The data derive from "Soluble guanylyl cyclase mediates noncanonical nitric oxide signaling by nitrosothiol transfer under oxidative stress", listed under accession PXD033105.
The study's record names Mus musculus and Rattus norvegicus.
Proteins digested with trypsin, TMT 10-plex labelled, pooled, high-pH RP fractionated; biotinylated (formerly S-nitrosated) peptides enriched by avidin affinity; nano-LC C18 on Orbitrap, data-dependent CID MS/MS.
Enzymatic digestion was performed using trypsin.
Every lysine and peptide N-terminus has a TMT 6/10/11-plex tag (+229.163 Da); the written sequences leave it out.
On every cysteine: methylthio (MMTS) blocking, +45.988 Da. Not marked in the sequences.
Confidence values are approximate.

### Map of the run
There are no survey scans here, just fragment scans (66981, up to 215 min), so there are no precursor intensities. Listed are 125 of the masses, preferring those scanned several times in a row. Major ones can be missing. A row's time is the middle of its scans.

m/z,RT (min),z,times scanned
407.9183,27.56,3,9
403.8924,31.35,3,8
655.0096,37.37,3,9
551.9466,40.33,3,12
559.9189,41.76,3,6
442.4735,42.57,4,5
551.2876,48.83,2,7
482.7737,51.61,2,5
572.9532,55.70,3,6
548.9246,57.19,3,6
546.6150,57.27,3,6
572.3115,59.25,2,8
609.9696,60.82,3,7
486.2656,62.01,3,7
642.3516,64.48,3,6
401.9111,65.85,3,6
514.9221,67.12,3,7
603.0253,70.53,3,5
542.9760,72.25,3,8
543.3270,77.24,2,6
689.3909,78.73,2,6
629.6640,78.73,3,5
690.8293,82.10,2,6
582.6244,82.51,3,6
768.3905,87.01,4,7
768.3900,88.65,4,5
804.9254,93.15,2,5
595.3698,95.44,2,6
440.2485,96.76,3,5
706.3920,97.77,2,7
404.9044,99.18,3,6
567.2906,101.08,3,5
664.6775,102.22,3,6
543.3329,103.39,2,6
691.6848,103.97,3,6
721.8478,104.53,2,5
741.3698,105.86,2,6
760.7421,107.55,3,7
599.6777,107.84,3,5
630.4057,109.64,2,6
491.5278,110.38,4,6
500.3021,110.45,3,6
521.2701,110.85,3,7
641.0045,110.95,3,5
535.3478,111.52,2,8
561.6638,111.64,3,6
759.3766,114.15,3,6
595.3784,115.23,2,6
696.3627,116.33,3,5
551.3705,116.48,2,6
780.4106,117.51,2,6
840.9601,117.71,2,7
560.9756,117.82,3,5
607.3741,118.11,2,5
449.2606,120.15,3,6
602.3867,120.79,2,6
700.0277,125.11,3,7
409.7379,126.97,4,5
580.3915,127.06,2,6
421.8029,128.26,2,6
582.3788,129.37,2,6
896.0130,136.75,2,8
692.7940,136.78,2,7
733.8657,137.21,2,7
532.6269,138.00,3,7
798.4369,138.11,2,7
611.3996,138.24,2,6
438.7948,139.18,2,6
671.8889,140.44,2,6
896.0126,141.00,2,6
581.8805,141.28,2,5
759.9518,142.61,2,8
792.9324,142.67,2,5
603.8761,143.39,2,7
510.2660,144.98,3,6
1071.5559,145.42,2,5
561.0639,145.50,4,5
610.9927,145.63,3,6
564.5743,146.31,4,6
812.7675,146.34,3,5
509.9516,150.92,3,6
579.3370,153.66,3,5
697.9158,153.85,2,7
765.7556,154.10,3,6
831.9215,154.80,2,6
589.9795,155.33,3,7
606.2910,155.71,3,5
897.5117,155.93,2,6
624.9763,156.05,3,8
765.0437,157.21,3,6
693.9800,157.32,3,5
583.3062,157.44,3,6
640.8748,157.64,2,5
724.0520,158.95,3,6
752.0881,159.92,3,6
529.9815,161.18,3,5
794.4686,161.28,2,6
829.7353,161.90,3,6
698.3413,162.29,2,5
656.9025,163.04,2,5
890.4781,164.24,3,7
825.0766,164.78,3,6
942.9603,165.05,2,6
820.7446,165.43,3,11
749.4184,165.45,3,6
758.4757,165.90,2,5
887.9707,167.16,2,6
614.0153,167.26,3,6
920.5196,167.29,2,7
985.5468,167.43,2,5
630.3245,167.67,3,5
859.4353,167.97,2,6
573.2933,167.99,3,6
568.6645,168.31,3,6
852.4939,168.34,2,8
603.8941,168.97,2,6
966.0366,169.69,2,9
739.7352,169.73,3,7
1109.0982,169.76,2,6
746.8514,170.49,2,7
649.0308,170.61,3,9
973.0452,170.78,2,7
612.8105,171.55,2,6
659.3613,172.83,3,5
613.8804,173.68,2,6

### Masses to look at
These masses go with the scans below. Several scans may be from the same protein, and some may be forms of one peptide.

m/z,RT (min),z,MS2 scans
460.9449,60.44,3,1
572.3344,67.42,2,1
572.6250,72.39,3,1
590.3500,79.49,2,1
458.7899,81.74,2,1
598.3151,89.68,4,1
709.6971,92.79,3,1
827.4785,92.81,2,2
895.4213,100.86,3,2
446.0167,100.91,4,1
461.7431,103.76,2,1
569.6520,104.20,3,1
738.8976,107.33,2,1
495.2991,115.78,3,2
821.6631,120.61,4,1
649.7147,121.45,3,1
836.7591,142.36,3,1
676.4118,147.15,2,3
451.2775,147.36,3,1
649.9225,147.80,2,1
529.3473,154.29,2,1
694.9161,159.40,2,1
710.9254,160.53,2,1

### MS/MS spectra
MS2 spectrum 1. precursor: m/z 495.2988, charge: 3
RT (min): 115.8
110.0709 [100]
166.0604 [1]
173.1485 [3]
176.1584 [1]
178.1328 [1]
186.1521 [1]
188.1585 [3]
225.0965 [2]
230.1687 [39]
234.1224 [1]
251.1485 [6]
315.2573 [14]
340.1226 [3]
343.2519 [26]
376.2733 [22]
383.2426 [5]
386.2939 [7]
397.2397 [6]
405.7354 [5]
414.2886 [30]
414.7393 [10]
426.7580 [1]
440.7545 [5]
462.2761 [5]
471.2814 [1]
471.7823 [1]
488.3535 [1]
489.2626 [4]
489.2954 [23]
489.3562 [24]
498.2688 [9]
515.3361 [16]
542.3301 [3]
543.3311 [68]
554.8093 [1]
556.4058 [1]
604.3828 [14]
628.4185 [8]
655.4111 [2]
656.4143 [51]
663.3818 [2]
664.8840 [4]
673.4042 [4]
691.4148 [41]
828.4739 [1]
Likeliest peptide: LAELHSDLK
Confidence: 0.99
Protein: Alpha-2-macroglobulin receptor-associated protein (Lrpap1, Q99068, Rattus norvegicus)
Interpreted peaks: 110.07 Imm-H | 225.10 int HS | 230.17 whole tag | 251.15 int LH | 315.26 a1 | 340.12 int HSD | 343.25 b1 | 376.27 y1 | 386.29 a2 | 397.24 b5++ | 405.74 y5-H2O++ | 414.29 b2 | 414.74 y5++ | 440.75 b6++ | 462.28 y6-H2O++ | 471.28 y6++ | 489.26 b7-H2O++ | 489.30 p-H2O+++ | 489.36 y2 | 498.27 b7++ | 515.34 a3 | 543.33 b3 | 554.81 b8++ | 604.38 y3 | 628.42 a4 | 656.41 b4 | 673.40 y4-H2O | 691.41 y4 | 828.47 y5

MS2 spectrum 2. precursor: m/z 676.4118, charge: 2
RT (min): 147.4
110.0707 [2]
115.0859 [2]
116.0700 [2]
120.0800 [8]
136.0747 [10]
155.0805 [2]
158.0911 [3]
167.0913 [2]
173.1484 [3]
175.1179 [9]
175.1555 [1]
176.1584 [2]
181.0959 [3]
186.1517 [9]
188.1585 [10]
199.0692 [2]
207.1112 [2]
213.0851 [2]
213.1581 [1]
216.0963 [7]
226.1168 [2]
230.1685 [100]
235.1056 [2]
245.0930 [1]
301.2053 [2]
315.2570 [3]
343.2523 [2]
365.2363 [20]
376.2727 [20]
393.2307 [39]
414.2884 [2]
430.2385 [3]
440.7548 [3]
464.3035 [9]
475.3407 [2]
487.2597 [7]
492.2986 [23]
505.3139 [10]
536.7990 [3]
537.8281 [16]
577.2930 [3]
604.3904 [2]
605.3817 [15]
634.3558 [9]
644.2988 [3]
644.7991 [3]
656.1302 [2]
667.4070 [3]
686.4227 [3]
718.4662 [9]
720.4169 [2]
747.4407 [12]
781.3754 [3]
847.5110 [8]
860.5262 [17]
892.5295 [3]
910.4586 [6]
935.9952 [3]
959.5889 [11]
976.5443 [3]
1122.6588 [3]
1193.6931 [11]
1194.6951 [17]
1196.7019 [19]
Likeliest peptide: YVLLEEK
Confidence: 0.99
Protein: Alpha-2-macroglobulin receptor-associated protein (Lrpap1, Q99068, Rattus norvegicus)
Interpreted peaks: 136.07 Imm-Y | 213.16 int VL | 230.17 whole tag | 365.24 a1 | 376.27 y1 | 393.23 b1 | 464.30 a2 | 492.30 b2 | 505.31 y2 | 605.38 b3 | 634.36 y3 | 667.41 p-H2O++ | 718.47 b4 | 747.44 y4 | 847.51 b5 | 860.53 y5 | 959.59 y6 | 976.54 b6

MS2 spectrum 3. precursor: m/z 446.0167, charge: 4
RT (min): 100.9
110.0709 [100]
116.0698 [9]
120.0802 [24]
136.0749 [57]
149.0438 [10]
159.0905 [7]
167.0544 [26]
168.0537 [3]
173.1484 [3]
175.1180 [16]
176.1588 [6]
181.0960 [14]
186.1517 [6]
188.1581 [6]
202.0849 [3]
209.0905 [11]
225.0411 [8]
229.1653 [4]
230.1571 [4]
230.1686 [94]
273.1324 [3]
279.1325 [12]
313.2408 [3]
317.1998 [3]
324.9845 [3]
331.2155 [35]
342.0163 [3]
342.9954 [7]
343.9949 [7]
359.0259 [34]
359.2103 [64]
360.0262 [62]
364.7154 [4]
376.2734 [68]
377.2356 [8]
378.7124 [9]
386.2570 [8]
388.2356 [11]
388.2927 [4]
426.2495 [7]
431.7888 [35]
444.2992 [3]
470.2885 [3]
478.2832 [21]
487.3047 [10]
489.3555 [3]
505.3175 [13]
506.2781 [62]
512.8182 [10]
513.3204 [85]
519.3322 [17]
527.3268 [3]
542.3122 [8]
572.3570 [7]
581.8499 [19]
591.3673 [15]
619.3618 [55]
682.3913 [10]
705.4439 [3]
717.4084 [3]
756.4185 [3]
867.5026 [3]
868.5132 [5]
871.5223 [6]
Likeliest peptide: EFLHYKEK
Confidence: 0.99
Protein: Alpha-2-macroglobulin receptor-associated protein (Lrpap1, Q99068, Rattus norvegicus)
Interpreted peaks: 110.07 Imm-H | 120.08 Imm-F | 136.07 Imm-Y | 230.17 whole tag | 331.22 a1 | 359.21 b1 | 376.27 y1 | 378.71 b4++ | 388.24 y5+++ | 426.25 b6+++ | 431.79 y3++ | 478.28 a2 | 487.30 y2-H2O | 505.32 y2 | 506.28 b2 | 513.32 y4++ | 581.85 y5++ | 591.37 a3 | 619.36 b3 | 756.42 b4

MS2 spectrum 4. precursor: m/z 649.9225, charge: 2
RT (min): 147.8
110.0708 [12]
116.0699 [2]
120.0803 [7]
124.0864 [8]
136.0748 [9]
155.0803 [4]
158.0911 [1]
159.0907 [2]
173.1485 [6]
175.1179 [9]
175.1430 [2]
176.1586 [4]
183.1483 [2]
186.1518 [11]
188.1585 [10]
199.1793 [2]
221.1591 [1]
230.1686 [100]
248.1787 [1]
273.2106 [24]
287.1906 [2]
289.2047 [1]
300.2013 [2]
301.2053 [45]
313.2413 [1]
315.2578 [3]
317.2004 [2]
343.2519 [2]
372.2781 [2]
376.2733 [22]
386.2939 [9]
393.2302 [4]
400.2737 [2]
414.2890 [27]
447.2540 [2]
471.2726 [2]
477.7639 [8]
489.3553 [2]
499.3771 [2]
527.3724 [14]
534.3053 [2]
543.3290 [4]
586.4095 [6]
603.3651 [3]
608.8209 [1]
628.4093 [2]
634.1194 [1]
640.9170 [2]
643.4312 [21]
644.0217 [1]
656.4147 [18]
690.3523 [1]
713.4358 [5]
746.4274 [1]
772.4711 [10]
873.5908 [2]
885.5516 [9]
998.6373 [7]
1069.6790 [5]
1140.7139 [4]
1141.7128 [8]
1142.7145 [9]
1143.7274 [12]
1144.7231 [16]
Likeliest peptide: ALLEGPLK
Confidence: 0.99
Protein: Latent-transforming growth factor beta-binding protein 2 (Ltbp2, O35806, Rattus norvegicus)
Interpreted peaks: 155.08 int GP | 230.17 whole tag | 273.21 a1 | 301.21 b1 | 376.27 y1 | 386.29 a2 | 414.29 b2 | 489.36 y2 | 499.38 a3 | 527.37 b3 | 586.41 y3 | 640.92 p-H2O++ | 643.43 y4 | 656.41 b4 | 713.44 b5 | 772.47 y5 | 885.55 y6 | 998.64 y7

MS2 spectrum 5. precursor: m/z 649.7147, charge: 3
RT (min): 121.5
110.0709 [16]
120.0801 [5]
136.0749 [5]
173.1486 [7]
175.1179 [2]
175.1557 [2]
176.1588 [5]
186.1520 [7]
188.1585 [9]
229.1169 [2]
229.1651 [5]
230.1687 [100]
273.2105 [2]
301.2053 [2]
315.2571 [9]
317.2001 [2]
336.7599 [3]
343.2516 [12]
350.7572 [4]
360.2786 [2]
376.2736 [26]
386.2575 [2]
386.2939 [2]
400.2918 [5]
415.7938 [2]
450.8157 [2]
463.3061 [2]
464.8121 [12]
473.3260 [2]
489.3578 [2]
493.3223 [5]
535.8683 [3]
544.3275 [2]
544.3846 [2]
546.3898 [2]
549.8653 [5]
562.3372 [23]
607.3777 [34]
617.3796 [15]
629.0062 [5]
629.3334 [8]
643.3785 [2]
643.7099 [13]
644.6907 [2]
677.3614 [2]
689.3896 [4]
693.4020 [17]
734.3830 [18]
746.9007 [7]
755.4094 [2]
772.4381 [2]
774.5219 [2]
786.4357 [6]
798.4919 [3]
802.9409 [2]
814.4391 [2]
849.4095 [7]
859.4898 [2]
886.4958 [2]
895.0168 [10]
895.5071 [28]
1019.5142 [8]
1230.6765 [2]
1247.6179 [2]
Likeliest peptide: LKVEGLDGDGEK
Confidence: 0.99
Protein: Alpha-2-macroglobulin receptor-associated protein (Lrpap1, Q99068, Rattus norvegicus)
Interpreted peaks: 229.12 int VE | 230.17 whole tag | 315.26 a1 | 343.25 b1 | 350.76 b2++ | 376.27 y1 | 400.29 b3++ | 464.81 b4++ | 493.32 b5++ | 544.33 y3-H2O | 549.87 b6++ | 562.34 y3 | 607.38 b7++ | 643.71 p-H2O+++ | 677.36 y4 | 693.40 b9++ | 734.38 y5 | 786.44 b11++ | 802.94 y11++ | 849.41 y6 | 1019.51 y8 | 1247.62 y10

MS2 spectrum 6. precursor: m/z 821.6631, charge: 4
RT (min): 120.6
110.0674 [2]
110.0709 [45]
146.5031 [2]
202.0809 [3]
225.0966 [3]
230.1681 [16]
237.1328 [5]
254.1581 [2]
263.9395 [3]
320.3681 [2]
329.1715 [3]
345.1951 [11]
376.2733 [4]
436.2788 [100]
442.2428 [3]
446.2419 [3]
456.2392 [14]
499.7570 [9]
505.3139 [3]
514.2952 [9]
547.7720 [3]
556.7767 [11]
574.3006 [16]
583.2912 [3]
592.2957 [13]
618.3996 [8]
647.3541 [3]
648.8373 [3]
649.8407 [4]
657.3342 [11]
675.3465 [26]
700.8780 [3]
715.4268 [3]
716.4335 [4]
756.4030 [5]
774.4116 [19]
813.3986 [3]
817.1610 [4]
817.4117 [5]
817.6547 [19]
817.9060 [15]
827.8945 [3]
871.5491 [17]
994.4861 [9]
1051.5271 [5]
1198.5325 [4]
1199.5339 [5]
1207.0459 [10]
Likeliest peptide: DTQTVHSNALNEDTQDELGDPRLEK
Confidence: 0.99
Protein: Alpha-2-macroglobulin receptor-associated protein (Lrpap1, Q99068, Rattus norvegicus)
Interpreted peaks: 110.07 Imm-H | 202.08 int SN | 225.10 int HS | 230.17 whole tag | 237.13 int VH | 254.16 int PR | 345.20 b1 | 376.27 y1 | 436.28 y5++ | 446.24 b2 | 456.24 b6++ | 499.76 b7++ | 505.31 y2 | 547.77 b8-H2O++ | 556.78 b8++ | 574.30 b3 | 583.29 b9-H2O++ | 592.30 b9++ | 618.40 y3 | 647.35 a4 | 648.84 b10++ | 657.33 b4-H2O | 675.35 b4 | 700.88 y10++ | 756.40 b5-H2O | 774.41 b5 | 817.16 p-H2O++++ | 817.41 p-NH3++++ | 827.89 b13++ | 871.55 y5 | 994.49 y15++ | 1198.53 b20-NH3++ | 1207.05 b20++

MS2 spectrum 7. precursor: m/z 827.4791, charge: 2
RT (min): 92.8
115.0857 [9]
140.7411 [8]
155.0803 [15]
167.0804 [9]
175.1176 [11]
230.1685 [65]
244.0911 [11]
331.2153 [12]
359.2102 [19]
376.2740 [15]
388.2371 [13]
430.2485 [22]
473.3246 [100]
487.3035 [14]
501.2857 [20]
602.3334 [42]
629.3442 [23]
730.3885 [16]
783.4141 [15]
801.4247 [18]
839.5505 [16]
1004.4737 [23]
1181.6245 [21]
Likeliest peptide: EAAQTAPSPVPK
Confidence: 0.99
Protein: G1/S-specific cyclin-D3 (Ccnd3, P48961, Rattus norvegicus)
Interpreted peaks: 230.17 whole tag | 331.22 a1 | 359.21 b1 | 376.27 y1 | 430.25 b2 | 473.32 y2 | 501.29 b3 | 629.34 b4 | 730.39 b5 | 783.41 b6-H2O | 801.42 b6 | 1181.62 b10

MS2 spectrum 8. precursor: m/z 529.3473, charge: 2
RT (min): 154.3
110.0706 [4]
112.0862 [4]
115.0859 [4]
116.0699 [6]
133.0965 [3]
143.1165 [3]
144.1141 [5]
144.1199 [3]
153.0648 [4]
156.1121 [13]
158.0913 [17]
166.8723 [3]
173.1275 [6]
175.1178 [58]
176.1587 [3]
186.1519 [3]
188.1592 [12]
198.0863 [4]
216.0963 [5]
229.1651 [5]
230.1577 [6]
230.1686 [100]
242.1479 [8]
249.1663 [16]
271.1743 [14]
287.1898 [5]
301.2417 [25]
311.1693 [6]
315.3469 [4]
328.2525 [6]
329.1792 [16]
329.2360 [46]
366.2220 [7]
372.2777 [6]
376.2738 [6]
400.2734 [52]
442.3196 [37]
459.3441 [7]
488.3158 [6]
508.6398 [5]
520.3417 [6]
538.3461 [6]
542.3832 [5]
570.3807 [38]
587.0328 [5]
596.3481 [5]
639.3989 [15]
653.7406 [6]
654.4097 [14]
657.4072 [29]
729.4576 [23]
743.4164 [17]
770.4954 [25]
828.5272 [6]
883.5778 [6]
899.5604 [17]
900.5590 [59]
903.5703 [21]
Likeliest peptide: VLQSLLR
Confidence: 0.70
Runners-up: VIQSILR (0.10); VLQSLIR (0.10)
The sequence fits with Ile and with Leu.
Protein: G1/S-specific cyclin-D3 (Ccnd3, P48961, Rattus norvegicus) (or a close relative)
Interpreted peaks, taking the likeliest candidate: 112.09 Imm-R-NH3 | 158.09 y1-NH3 | 175.12 y1 | 198.09 int QS-H2O | 216.10 int QS | 230.17 whole tag | 242.15 int LQ | 271.17 y2-NH3 | 301.24 a1 | 311.17 int LQS-H2O | 329.18 int LQS | 329.24 b1 | 442.32 b2 | 488.32 y4 | 520.34 p-H2O++ | 542.38 a3 | 570.38 b3 | 639.40 b4-H2O | 657.41 b4 | 729.46 y6 | 770.50 b5 | 883.58 b6

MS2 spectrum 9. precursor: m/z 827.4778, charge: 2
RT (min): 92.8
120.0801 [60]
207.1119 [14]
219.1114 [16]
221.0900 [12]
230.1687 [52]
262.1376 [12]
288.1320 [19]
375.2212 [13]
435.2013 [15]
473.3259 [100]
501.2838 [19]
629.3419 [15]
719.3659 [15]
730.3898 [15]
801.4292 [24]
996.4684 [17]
The same precursor as scan 7 and at about the same time. Recurring here: that scan's b3, b4, b5, b6 and y2.
Likeliest peptide: EAAQTAPSPVPK
Confidence: 0.90
Protein: G1/S-specific cyclin-D3 (Ccnd3, P48961, Rattus norvegicus)
Interpreted peaks: 230.17 whole tag | 473.33 y2 | 501.28 b3 | 629.34 b4 | 730.39 b5 | 801.43 b6

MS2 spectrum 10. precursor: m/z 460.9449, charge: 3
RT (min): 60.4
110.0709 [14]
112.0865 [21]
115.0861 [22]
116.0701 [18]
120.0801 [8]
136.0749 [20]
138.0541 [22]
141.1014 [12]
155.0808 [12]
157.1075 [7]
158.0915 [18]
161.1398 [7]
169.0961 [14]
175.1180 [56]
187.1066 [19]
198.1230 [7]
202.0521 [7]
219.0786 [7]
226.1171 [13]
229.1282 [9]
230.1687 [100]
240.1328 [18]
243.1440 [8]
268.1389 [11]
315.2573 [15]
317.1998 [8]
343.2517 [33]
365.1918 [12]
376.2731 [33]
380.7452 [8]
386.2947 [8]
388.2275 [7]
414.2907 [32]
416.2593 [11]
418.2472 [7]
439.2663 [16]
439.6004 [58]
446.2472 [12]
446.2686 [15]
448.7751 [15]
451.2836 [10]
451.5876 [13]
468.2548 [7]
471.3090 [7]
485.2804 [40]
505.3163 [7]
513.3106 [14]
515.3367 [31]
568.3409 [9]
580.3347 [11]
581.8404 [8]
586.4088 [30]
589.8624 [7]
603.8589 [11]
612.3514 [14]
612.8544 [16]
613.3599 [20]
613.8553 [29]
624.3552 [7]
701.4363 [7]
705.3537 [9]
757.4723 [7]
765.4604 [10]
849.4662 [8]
Likeliest peptide: LATPQRPAAAR
Confidence: 0.99
Protein: Latent-transforming growth factor beta-binding protein 2 (Ltbp2, O35806, Rattus norvegicus)
Interpreted peaks: 112.09 Imm-R-NH3 | 157.11 y1-H2O | 158.09 y1-NH3 | 175.12 y1 | 229.13 y2-NH3 | 230.17 whole tag | 240.13 int PAA | 243.14 y5++ | 315.26 a1 | 343.25 b1 | 386.29 a2 | 388.23 y4 | 414.29 b2 | 448.78 b6++ | 468.25 y5-NH3 | 485.28 y5 | 515.34 b3 | 568.34 b9++ | 603.86 b10++ | 624.36 y6-NH3 | 849.47 y8-NH3

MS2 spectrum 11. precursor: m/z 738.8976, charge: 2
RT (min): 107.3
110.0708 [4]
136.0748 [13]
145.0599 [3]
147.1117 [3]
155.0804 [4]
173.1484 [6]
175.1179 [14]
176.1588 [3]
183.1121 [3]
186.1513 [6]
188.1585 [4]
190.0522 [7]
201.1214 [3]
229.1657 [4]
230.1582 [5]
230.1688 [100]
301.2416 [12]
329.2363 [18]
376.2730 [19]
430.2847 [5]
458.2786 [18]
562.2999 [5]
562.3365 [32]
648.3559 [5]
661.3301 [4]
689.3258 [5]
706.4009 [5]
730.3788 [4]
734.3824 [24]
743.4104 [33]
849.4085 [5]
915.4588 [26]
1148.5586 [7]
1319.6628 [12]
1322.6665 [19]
Compared with scan 5, this peptide measures about 470.34 Da lighter. The peaks in common include that scan's y1, y3, y5 and y6.
Likeliest peptide: VEGLDGDGEK
Confidence: 0.99
Protein: Alpha-2-macroglobulin receptor-associated protein (Lrpap1, Q99068, Rattus norvegicus)
Interpreted peaks: 230.17 whole tag | 301.24 a1 | 329.24 b1 | 376.27 y1 | 430.28 a2 | 458.28 b2 | 562.34 y3 | 730.38 p-NH3++ | 734.38 y5 | 743.41 b5 | 849.41 y6 | 915.46 b7 | 1148.56 y9

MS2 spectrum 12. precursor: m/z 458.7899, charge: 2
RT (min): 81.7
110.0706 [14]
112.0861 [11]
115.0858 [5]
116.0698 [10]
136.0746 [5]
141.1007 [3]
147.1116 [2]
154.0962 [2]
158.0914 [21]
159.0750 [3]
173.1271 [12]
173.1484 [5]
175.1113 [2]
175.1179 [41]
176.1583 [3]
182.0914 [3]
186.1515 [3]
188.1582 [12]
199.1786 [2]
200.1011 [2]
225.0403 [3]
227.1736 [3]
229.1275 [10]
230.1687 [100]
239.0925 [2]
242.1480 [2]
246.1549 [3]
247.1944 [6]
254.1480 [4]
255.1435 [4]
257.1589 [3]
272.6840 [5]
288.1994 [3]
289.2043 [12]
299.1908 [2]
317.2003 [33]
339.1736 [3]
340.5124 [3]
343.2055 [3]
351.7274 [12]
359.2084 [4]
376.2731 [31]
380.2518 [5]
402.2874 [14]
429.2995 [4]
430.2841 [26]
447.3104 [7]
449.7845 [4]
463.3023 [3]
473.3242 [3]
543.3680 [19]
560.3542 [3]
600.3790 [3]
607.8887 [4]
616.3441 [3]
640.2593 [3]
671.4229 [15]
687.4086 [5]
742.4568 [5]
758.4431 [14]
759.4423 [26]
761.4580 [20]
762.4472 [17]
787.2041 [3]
Likeliest peptide: SLIGAAR
Confidence: 0.25
Runners-up: SLLGAAR (0.25); none of these (0.50)
The sequence fits with Ile and with Leu.
Protein: PRELI domain containing protein 3B (Prelid3b, Q6P9U4, Rattus norvegicus) (or a close relative), if the peptide is right
Interpreted peaks, taking the likeliest candidate: 112.09 Imm-R-NH3 | 158.09 y1-NH3 | 175.12 y1 | 200.10 int GAA | 229.13 y2-NH3 | 230.17 whole tag | 242.15 int IGA | 246.15 y2 | 289.20 a1 | 317.20 b1 | 402.29 a2 | 430.28 b2 | 449.78 p-H2O++ | 543.37 b3 | 600.38 y6 | 671.42 b5 | 742.46 b6

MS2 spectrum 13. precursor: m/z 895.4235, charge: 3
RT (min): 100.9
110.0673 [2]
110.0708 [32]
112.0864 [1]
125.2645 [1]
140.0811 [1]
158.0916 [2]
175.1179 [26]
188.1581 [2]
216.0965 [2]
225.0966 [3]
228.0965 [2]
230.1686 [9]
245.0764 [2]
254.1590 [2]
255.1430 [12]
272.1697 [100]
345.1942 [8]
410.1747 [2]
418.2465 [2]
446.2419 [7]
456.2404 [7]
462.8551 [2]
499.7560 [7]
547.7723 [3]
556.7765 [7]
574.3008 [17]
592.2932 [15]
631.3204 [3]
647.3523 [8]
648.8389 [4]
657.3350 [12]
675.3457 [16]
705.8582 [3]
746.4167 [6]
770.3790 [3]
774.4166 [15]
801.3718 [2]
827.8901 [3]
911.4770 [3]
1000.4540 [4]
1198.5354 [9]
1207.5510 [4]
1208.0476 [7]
Compared with scan 6, this peptide measures about 599.37 Da lighter. Shared peaks include scan 6's b4, b5, b6++, b7++, b8++, b9++, b10++ and b13++. Moved by the same mass: that scan's y5 to 272.17 (y2 here).
Likeliest peptide: DTQTVHSNALNEDTQDELGDPR
Confidence: 0.99
Protein: Alpha-2-macroglobulin receptor-associated protein (Lrpap1, Q99068, Rattus norvegicus)
Interpreted peaks: 110.07 Imm-H | 112.09 Imm-R-NH3 | 158.09 y1-NH3 | 175.12 y1 | 225.10 int HS | 230.17 whole tag | 245.08 int ED | 254.16 y2-H2O | 255.14 y2-NH3 | 272.17 y2 | 345.19 b1 | 410.17 int HSNA | 418.25 a2 | 446.24 b2 | 456.24 b6++ | 499.76 b7++ | 547.77 b8-H2O++ | 556.78 b8++ | 574.30 b3 | 592.29 b9++ | 647.35 a4 | 648.84 b10++ | 657.34 b4-H2O | 675.35 b4 | 705.86 b11++ | 746.42 a5 | 770.38 b12++ | 774.42 b5 | 801.37 y7 | 827.89 b13++ | 911.48 b6 | 1198.54 b20-NH3++

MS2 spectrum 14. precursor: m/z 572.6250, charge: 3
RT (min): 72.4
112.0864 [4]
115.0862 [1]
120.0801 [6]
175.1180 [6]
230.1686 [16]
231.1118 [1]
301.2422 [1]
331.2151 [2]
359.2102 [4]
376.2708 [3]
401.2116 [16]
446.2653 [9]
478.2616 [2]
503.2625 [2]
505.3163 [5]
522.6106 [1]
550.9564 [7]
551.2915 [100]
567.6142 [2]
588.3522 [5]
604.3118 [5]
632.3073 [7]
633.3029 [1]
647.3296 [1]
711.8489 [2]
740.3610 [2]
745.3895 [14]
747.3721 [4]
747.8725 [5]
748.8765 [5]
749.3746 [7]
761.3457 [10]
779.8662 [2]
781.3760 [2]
Likeliest peptide: ESGEEFRM(ox)EK
Confidence: 0.99
Protein: Alpha-2-macroglobulin receptor-associated protein (Lrpap1, Q99068, Rattus norvegicus)
Interpreted peaks: 112.09 Imm-R-NH3 | 120.08 Imm-F | 230.17 whole tag | 331.22 a1 | 359.21 b1 | 376.27 y1 | 446.27 y5-CH4SO++ | 478.26 y5++ | 503.26 b3 | 505.32 y2 | 551.29 p-CH4SO+++ | 588.35 y3-CH4SO | 604.31 a4 | 632.31 b4 | 761.35 b5

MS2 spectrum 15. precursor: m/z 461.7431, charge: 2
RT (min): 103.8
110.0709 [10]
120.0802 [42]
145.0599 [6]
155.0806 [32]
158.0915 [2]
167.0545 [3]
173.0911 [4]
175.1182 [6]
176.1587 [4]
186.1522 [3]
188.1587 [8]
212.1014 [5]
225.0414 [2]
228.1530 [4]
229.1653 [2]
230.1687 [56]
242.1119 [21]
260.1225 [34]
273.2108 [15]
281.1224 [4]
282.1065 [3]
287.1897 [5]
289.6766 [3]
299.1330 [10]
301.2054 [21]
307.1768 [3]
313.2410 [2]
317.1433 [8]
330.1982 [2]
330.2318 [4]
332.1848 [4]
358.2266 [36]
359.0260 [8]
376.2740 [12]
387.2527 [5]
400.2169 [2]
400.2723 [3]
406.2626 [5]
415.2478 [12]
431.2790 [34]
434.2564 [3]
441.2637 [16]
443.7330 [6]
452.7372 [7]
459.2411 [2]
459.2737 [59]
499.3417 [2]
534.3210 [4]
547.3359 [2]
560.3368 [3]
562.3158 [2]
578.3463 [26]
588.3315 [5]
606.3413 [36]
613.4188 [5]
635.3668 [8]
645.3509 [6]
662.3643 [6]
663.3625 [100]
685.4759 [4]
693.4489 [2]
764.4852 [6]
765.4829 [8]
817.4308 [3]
Likeliest peptide: AGTFGPGS
Confidence: 0.99
Protein: Trafficking protein particle complex subunit 4 (Trappc4, Q69BT7, Rattus norvegicus)
Interpreted peaks: 120.08 Imm-F | 145.06 y2-H2O | 155.08 int GP | 212.10 int GPG | 230.17 whole tag | 242.11 y3-H2O | 260.12 y3 | 273.21 a1 | 299.13 y4-H2O | 301.21 b1 | 317.14 y4 | 330.23 a2 | 358.23 b2 | 431.28 a3 | 441.26 b3-H2O | 452.74 p-H2O++ | 459.27 b3 | 578.35 a4 | 588.33 b4-H2O | 606.34 b4 | 635.37 a5 | 645.35 b5-H2O | 663.36 b5 | 817.43 b7

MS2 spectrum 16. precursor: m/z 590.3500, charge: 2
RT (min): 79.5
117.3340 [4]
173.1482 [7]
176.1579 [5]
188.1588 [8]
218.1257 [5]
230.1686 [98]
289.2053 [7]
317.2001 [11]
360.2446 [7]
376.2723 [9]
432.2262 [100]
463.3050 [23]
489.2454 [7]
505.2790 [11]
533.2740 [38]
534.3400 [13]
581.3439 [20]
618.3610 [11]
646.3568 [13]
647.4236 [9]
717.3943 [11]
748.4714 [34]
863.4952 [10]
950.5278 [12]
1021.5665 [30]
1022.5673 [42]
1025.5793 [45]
Likeliest peptide: SDTLASK
Confidence: 0.99
Protein: Alpha-2-macroglobulin receptor-associated protein (Lrpap1, Q99068, Rattus norvegicus)
Interpreted peaks: 230.17 whole tag | 289.21 a1 | 317.20 b1 | 376.27 y1 | 432.23 b2 | 463.31 y2 | 505.28 a3 | 533.27 b3 | 534.34 y3 | 581.34 p-H2O++ | 618.36 a4 | 646.36 b4 | 647.42 y4 | 717.39 b5 | 748.47 y5 | 863.50 y6

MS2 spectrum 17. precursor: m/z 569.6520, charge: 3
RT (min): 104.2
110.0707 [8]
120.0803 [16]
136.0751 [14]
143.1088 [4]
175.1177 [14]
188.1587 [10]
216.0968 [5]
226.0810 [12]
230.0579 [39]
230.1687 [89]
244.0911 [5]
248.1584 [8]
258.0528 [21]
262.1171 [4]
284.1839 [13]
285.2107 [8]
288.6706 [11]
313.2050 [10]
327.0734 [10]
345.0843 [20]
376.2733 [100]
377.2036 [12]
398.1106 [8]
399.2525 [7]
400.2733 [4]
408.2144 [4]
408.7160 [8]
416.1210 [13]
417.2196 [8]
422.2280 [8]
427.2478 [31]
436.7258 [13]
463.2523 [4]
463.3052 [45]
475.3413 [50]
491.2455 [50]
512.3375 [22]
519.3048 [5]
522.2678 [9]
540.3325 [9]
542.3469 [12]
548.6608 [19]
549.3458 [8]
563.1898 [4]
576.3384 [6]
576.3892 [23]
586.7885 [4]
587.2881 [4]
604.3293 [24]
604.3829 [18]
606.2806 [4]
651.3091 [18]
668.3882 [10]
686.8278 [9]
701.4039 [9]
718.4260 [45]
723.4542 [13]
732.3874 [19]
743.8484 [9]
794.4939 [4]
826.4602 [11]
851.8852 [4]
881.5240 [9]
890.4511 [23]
Likeliest peptide: M(ox)NLQTGVNEVK
Confidence: 0.99
Protein: Nucleotide exchange factor SIL1 (Sil1, Q6P6S4, Rattus norvegicus)
Interpreted peaks: 230.17 whole tag | 376.27 y1 | 377.20 b1 | 427.25 b2-CH4SO | 463.25 a2 | 475.34 y2 | 491.25 b2 | 540.33 b3-CH4SO | 576.34 a3 | 604.33 b3 | 604.38 y3 | 668.39 b4-CH4SO | 701.40 y4-NH3 | 718.43 y4 | 732.39 b4 | 826.46 b6-CH4SO | 890.45 b6

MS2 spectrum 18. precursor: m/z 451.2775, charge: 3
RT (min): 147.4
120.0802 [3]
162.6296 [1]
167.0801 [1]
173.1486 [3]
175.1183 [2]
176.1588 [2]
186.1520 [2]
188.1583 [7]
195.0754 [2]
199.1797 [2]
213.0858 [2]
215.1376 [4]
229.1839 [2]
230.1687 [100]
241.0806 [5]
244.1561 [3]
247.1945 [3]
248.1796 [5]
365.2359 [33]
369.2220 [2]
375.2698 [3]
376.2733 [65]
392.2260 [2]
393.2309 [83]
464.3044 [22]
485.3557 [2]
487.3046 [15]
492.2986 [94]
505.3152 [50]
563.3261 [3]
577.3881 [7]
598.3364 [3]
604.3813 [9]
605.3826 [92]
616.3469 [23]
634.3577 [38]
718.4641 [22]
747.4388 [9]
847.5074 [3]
Same neutral mass as scan 2, in a different charge state and at about the same time. Shared peaks include that scan's b2, b3, b4, b5, y1, y2, y3 and y4.
Likeliest peptide: YVLLEEK
Confidence: 0.99
Protein: Alpha-2-macroglobulin receptor-associated protein (Lrpap1, Q99068, Rattus norvegicus)
Interpreted peaks: 230.17 whole tag | 244.16 y2-H2O++ | 365.24 a1 | 376.27 y1 | 393.23 b1 | 464.30 a2 | 487.30 y2-H2O | 492.30 b2 | 505.32 y2 | 577.39 a3 | 605.38 b3 | 616.35 y3-H2O | 634.36 y3 | 718.46 b4 | 747.44 y4 | 847.51 b5

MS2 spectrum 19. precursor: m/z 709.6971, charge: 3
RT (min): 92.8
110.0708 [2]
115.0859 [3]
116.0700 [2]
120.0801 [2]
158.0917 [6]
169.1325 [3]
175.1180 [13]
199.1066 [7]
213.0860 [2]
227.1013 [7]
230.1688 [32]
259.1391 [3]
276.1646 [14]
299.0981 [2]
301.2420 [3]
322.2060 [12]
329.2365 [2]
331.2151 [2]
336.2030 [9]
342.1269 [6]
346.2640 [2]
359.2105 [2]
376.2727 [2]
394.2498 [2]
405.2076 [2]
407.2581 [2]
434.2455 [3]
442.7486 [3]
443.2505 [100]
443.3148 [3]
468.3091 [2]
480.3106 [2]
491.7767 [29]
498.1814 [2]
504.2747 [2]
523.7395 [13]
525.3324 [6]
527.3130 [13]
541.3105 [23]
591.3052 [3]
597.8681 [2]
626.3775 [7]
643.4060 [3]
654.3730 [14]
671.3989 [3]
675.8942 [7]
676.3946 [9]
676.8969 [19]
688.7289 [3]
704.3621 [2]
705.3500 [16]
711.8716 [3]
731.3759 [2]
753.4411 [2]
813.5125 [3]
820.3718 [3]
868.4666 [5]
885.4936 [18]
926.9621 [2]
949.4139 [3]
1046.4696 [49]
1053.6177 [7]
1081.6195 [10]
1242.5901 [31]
Likeliest peptide: VRGEVDPVPEDNSVETR
Confidence: 0.99
Protein: Latent-transforming growth factor beta-binding protein 2 (Ltbp2, O35806, Rattus norvegicus)
Interpreted peaks: 158.09 y1-NH3 | 175.12 y1 | 199.11 int PE-CO | 213.09 int DP | 227.10 int PE | 230.17 whole tag | 259.14 y2-NH3 | 276.16 y2 | 301.24 a1 | 329.24 b1 | 336.20 b4++ | 342.13 int PED | 405.21 y3 | 434.25 b6-H2O++ | 443.25 b6++ | 468.31 b2-NH3 | 491.78 b7++ | 504.27 y4 | 523.74 y9++ | 525.33 b3-NH3 | 541.31 b8++ | 591.31 y5 | 643.41 a4 | 654.37 b4-NH3 | 671.40 b4 | 705.35 y6 | 711.87 b11++ | 753.44 b5-NH3 | 820.37 y7 | 868.47 b6-NH3 | 885.49 b6 | 949.41 y8 | 1046.47 y9 | 1053.62 a8 | 1081.62 b8 | 1242.59 y11

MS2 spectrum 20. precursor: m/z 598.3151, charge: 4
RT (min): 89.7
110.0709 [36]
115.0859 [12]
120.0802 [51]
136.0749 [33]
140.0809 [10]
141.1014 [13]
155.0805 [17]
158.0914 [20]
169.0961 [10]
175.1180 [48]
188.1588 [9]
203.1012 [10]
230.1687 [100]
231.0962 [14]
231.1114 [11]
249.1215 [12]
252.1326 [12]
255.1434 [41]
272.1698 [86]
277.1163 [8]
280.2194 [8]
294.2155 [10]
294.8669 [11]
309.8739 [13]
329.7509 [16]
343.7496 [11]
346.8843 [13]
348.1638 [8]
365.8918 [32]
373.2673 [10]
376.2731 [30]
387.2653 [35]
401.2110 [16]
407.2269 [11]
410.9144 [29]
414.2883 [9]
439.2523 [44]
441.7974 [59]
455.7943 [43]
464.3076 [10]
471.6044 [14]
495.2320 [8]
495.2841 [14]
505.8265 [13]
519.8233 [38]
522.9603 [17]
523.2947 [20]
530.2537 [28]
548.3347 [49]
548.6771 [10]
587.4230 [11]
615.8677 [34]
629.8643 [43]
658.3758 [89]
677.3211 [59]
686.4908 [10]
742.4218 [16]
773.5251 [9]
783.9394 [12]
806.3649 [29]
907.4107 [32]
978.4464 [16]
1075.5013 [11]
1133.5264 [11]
Likeliest peptide: KVSHQGYGPATEFEEPR
Confidence: 0.99
Protein: Alpha-2-macroglobulin receptor-associated protein (Lrpap1, Q99068, Rattus norvegicus)
Interpreted peaks: 110.07 Imm-H | 120.08 Imm-F | 136.07 Imm-Y | 141.10 int PA-CO | 155.08 int GP | 158.09 y1-NH3 | 169.10 int PA | 175.12 y1 | 203.10 int TE-CO | 230.17 whole tag | 231.10 int TE | 249.12 int EF-CO | 255.14 y2-NH3 | 272.17 y2 | 277.12 int EF | 294.22 b1++ | 343.75 b2++ | 346.88 b5+++ | 365.89 b6+++ | 387.27 b3++ | 401.21 y3 | 439.25 b8+++ | 455.79 b4++ | 471.60 b9+++ | 495.28 b10+++ | 519.82 b5++ | 530.25 y4 | 548.33 b6++ | 587.42 b1 | 629.86 b7++ | 658.38 b8++ | 677.32 y5 | 686.49 b2 | 742.42 b10++ | 773.53 b3 | 783.94 b11-H2O++ | 806.36 y6 | 907.41 y7 | 978.45 y8 | 1075.50 y9

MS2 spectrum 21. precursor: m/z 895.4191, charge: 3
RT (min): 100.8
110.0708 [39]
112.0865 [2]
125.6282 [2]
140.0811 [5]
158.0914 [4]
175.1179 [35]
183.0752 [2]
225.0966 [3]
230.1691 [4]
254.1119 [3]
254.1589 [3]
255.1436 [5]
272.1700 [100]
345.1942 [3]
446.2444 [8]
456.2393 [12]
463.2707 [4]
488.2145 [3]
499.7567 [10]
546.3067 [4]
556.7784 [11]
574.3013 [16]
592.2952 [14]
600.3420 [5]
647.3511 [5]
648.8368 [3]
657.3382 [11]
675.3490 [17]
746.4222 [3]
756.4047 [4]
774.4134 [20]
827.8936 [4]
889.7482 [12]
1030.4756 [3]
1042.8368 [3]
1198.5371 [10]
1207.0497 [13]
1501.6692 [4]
The same precursor as scan 13 and at about the same time. Shared peaks include that scan's b6++, b7++, b8++, b9++, b10++, b13++, y1 and y2.
Likeliest peptide: DTQTVHSNALNEDTQDELGDPR
Confidence: 0.99
Protein: Alpha-2-macroglobulin receptor-associated protein (Lrpap1, Q99068, Rattus norvegicus)
Interpreted peaks: 110.07 Imm-H | 112.09 Imm-R-NH3 | 158.09 y1-NH3 | 175.12 y1 | 225.10 int HS | 230.17 whole tag | 254.16 y2-H2O | 255.14 y2-NH3 | 272.17 y2 | 345.19 b1 | 446.24 b2 | 456.24 b6++ | 499.76 b7++ | 546.31 a3 | 556.78 b8++ | 574.30 b3 | 592.30 b9++ | 647.35 a4 | 648.84 b10++ | 657.34 b4-H2O | 675.35 b4 | 746.42 a5 | 756.40 b5-H2O | 774.41 b5 | 827.89 b13++ | 889.75 p-NH3+++ | 1030.48 y9 | 1198.54 b20-NH3++ | 1207.05 b20++ | 1501.67 y13

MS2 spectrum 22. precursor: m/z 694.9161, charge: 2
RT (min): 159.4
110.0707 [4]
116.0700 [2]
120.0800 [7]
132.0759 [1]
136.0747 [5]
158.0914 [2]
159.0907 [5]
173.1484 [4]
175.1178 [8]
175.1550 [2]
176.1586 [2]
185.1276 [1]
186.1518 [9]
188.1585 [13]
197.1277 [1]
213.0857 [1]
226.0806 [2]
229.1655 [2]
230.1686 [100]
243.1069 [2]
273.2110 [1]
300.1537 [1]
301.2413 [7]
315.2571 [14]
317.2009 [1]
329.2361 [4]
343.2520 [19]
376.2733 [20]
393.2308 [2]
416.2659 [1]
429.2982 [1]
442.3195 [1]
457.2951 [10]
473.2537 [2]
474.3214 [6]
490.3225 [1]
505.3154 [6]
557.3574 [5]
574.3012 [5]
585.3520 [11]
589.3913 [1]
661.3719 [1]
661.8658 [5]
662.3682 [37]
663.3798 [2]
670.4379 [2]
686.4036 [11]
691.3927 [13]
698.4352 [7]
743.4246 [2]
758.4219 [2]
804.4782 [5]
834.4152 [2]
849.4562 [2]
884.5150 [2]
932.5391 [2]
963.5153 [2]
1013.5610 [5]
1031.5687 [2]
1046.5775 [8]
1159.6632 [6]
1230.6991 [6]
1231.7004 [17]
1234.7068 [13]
Likeliest peptide: LNQLWEK
Confidence: 0.99
Protein: Alpha-2-macroglobulin receptor-associated protein (Lrpap1, Q99068, Rattus norvegicus)
Interpreted peaks: 159.09 Imm-W | 230.17 whole tag | 315.26 a1 | 343.25 b1 | 376.27 y1 | 429.30 a2 | 457.30 b2 | 505.32 y2 | 557.36 a3 | 585.35 b3 | 670.44 a4 | 686.40 p-NH3++ | 691.39 y3 | 698.44 b4 | 804.48 y4 | 884.52 b5 | 932.54 y5 | 1013.56 b6 | 1046.58 y6

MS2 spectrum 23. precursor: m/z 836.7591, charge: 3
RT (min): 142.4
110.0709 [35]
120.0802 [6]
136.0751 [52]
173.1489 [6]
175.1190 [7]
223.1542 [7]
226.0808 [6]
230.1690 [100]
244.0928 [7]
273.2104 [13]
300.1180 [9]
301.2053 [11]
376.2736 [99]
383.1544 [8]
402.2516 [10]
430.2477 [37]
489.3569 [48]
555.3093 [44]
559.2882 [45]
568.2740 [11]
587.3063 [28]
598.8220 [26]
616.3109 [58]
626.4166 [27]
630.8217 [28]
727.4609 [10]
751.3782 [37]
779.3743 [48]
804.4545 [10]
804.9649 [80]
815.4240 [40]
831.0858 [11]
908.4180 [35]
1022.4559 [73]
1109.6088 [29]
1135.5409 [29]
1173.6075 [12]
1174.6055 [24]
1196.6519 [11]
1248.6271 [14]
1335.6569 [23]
Likeliest peptide: AEEGYENLLSPSDM(ox)THIK
Confidence: 0.99
Protein: Alpha-2-macroglobulin receptor-associated protein (Lrpap1, Q99068, Rattus norvegicus)
Interpreted peaks: 110.07 Imm-H | 136.08 Imm-Y | 226.08 int EN-H2O | 230.17 whole tag | 244.09 int EN | 273.21 a1 | 300.12 int PSD | 301.21 b1 | 376.27 y1 | 402.25 a2 | 430.25 b2 | 489.36 y2 | 555.31 y8-CH4SO++ | 559.29 b3 | 587.31 y8++ | 598.82 y9-CH4SO++ | 616.31 b4 | 626.42 y3 | 630.82 y9++ | 727.46 y4 | 751.38 a5 | 779.37 b5 | 815.42 p-CH4SO+++ | 831.09 p-NH3+++ | 908.42 b6 | 1022.46 b7 | 1109.61 y8-CH4SO | 1135.54 b8 | 1173.61 y8 | 1248.63 b9 | 1335.66 b10

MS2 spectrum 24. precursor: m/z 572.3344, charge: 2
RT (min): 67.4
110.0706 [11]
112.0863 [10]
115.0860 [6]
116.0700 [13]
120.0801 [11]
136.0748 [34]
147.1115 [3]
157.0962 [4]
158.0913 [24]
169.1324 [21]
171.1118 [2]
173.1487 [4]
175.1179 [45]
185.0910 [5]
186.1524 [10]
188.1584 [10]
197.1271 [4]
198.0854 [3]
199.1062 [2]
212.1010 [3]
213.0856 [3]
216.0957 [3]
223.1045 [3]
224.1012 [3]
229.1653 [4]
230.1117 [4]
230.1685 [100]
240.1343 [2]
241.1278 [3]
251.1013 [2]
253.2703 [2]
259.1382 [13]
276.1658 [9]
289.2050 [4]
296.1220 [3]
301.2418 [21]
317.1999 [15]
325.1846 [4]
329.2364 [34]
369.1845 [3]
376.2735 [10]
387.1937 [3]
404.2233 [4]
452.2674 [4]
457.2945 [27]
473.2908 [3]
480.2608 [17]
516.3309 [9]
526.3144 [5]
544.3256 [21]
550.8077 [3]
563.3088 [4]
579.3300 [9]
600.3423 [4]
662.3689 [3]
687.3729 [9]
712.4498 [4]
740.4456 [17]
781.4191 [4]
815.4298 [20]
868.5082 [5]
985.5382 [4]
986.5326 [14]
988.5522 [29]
Likeliest peptide: VQSPVQTR
Confidence: 0.99
Protein: Latent-transforming growth factor beta-binding protein 2 (Ltbp2, O35806, Rattus norvegicus)
Interpreted peaks: 112.09 Imm-R-NH3 | 158.09 y1-NH3 | 175.12 y1 | 230.17 whole tag | 259.14 y2-NH3 | 276.17 y2 | 301.24 a1 | 325.18 int PVQ | 329.24 b1 | 387.19 y3-NH3 | 404.22 y3 | 457.29 b2 | 516.33 a3 | 526.31 b3-H2O | 544.33 b3 | 600.34 y5 | 687.37 y6 | 712.45 a5 | 740.45 b5 | 815.43 y7 | 868.51 b6

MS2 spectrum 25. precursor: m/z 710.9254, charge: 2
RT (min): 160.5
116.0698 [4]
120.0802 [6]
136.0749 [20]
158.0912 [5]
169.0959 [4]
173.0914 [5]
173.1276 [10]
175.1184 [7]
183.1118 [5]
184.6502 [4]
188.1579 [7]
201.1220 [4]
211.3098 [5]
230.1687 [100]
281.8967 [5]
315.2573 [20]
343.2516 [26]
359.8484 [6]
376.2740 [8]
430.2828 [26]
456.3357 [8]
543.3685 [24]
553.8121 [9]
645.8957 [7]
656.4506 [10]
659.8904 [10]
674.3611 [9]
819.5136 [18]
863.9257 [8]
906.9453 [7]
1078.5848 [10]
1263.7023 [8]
Likeliest peptide: unassigned

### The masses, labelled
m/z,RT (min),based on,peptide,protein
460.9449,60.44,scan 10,LATPQRPAAAR,Ltbp2
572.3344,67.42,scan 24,VQSPVQTR,Ltbp2
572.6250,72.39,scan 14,ESGEEFRM(ox)EK,Lrpap1
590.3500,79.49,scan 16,SDTLASK,Lrpap1
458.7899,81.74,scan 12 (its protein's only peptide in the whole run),SLIGAAR (only a guess),"Prelid3b (or a close relative), if the peptide is right (rests on one peptide)"
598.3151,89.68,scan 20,KVSHQGYGPATEFEEPR,Lrpap1
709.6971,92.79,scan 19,VRGEVDPVPEDNSVETR,Ltbp2
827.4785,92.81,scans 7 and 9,EAAQTAPSPVPK,Ccnd3
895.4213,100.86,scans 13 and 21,DTQTVHSNALNEDTQDELGDPR,Lrpap1
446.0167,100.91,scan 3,EFLHYKEK,Lrpap1
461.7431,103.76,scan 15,AGTFGPGS,Trappc4
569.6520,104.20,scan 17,M(ox)NLQTGVNEVK,Sil1
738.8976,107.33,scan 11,VEGLDGDGEK,Lrpap1
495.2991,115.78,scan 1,LAELHSDLK,Lrpap1
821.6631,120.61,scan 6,DTQTVHSNALNEDTQDELGDPRLEK,Lrpap1
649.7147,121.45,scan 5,LKVEGLDGDGEK,Lrpap1
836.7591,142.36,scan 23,AEEGYENLLSPSDM(ox)THIK,Lrpap1
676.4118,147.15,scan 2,YVLLEEK,Lrpap1
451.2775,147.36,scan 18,YVLLEEK,Lrpap1
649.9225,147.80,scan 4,ALLEGPLK,Ltbp2
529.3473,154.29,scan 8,VLQSLLR (I or L uncertain),Ccnd3 (or a close relative)
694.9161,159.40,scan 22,LNQLWEK,Lrpap1
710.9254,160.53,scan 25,unknown,-

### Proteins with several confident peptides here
- Scans 1, 2, 3, 5, 6, 11, 13, 14, 16, 18, 20, 21, 22 and 23: 12 peptides of Alpha-2-macroglobulin receptor-associated protein (Lrpap1, Q99068, Rattus norvegicus). These scans cover residues 52-68, 79-87, 99-110, 132-156, 178-185, 199-223, 243-259 and 327-333 of its 360 residues.
- Scans 4, 10, 19 and 24: 4 peptides of Latent-transforming growth factor beta-binding protein 2 (Ltbp2, O35806, Rattus norvegicus). These scans cover residues 115-122, 143-153, 434-441 and 481-497 of its 1764 residues.
- Scans 7, 8 and 9: 2 peptides of G1/S-specific cyclin-D3 (Ccnd3, P48961, Rattus norvegicus). These scans cover residues 27-33 and 258-269 of its 293 residues. 1 of the peptides could also come from a close relative.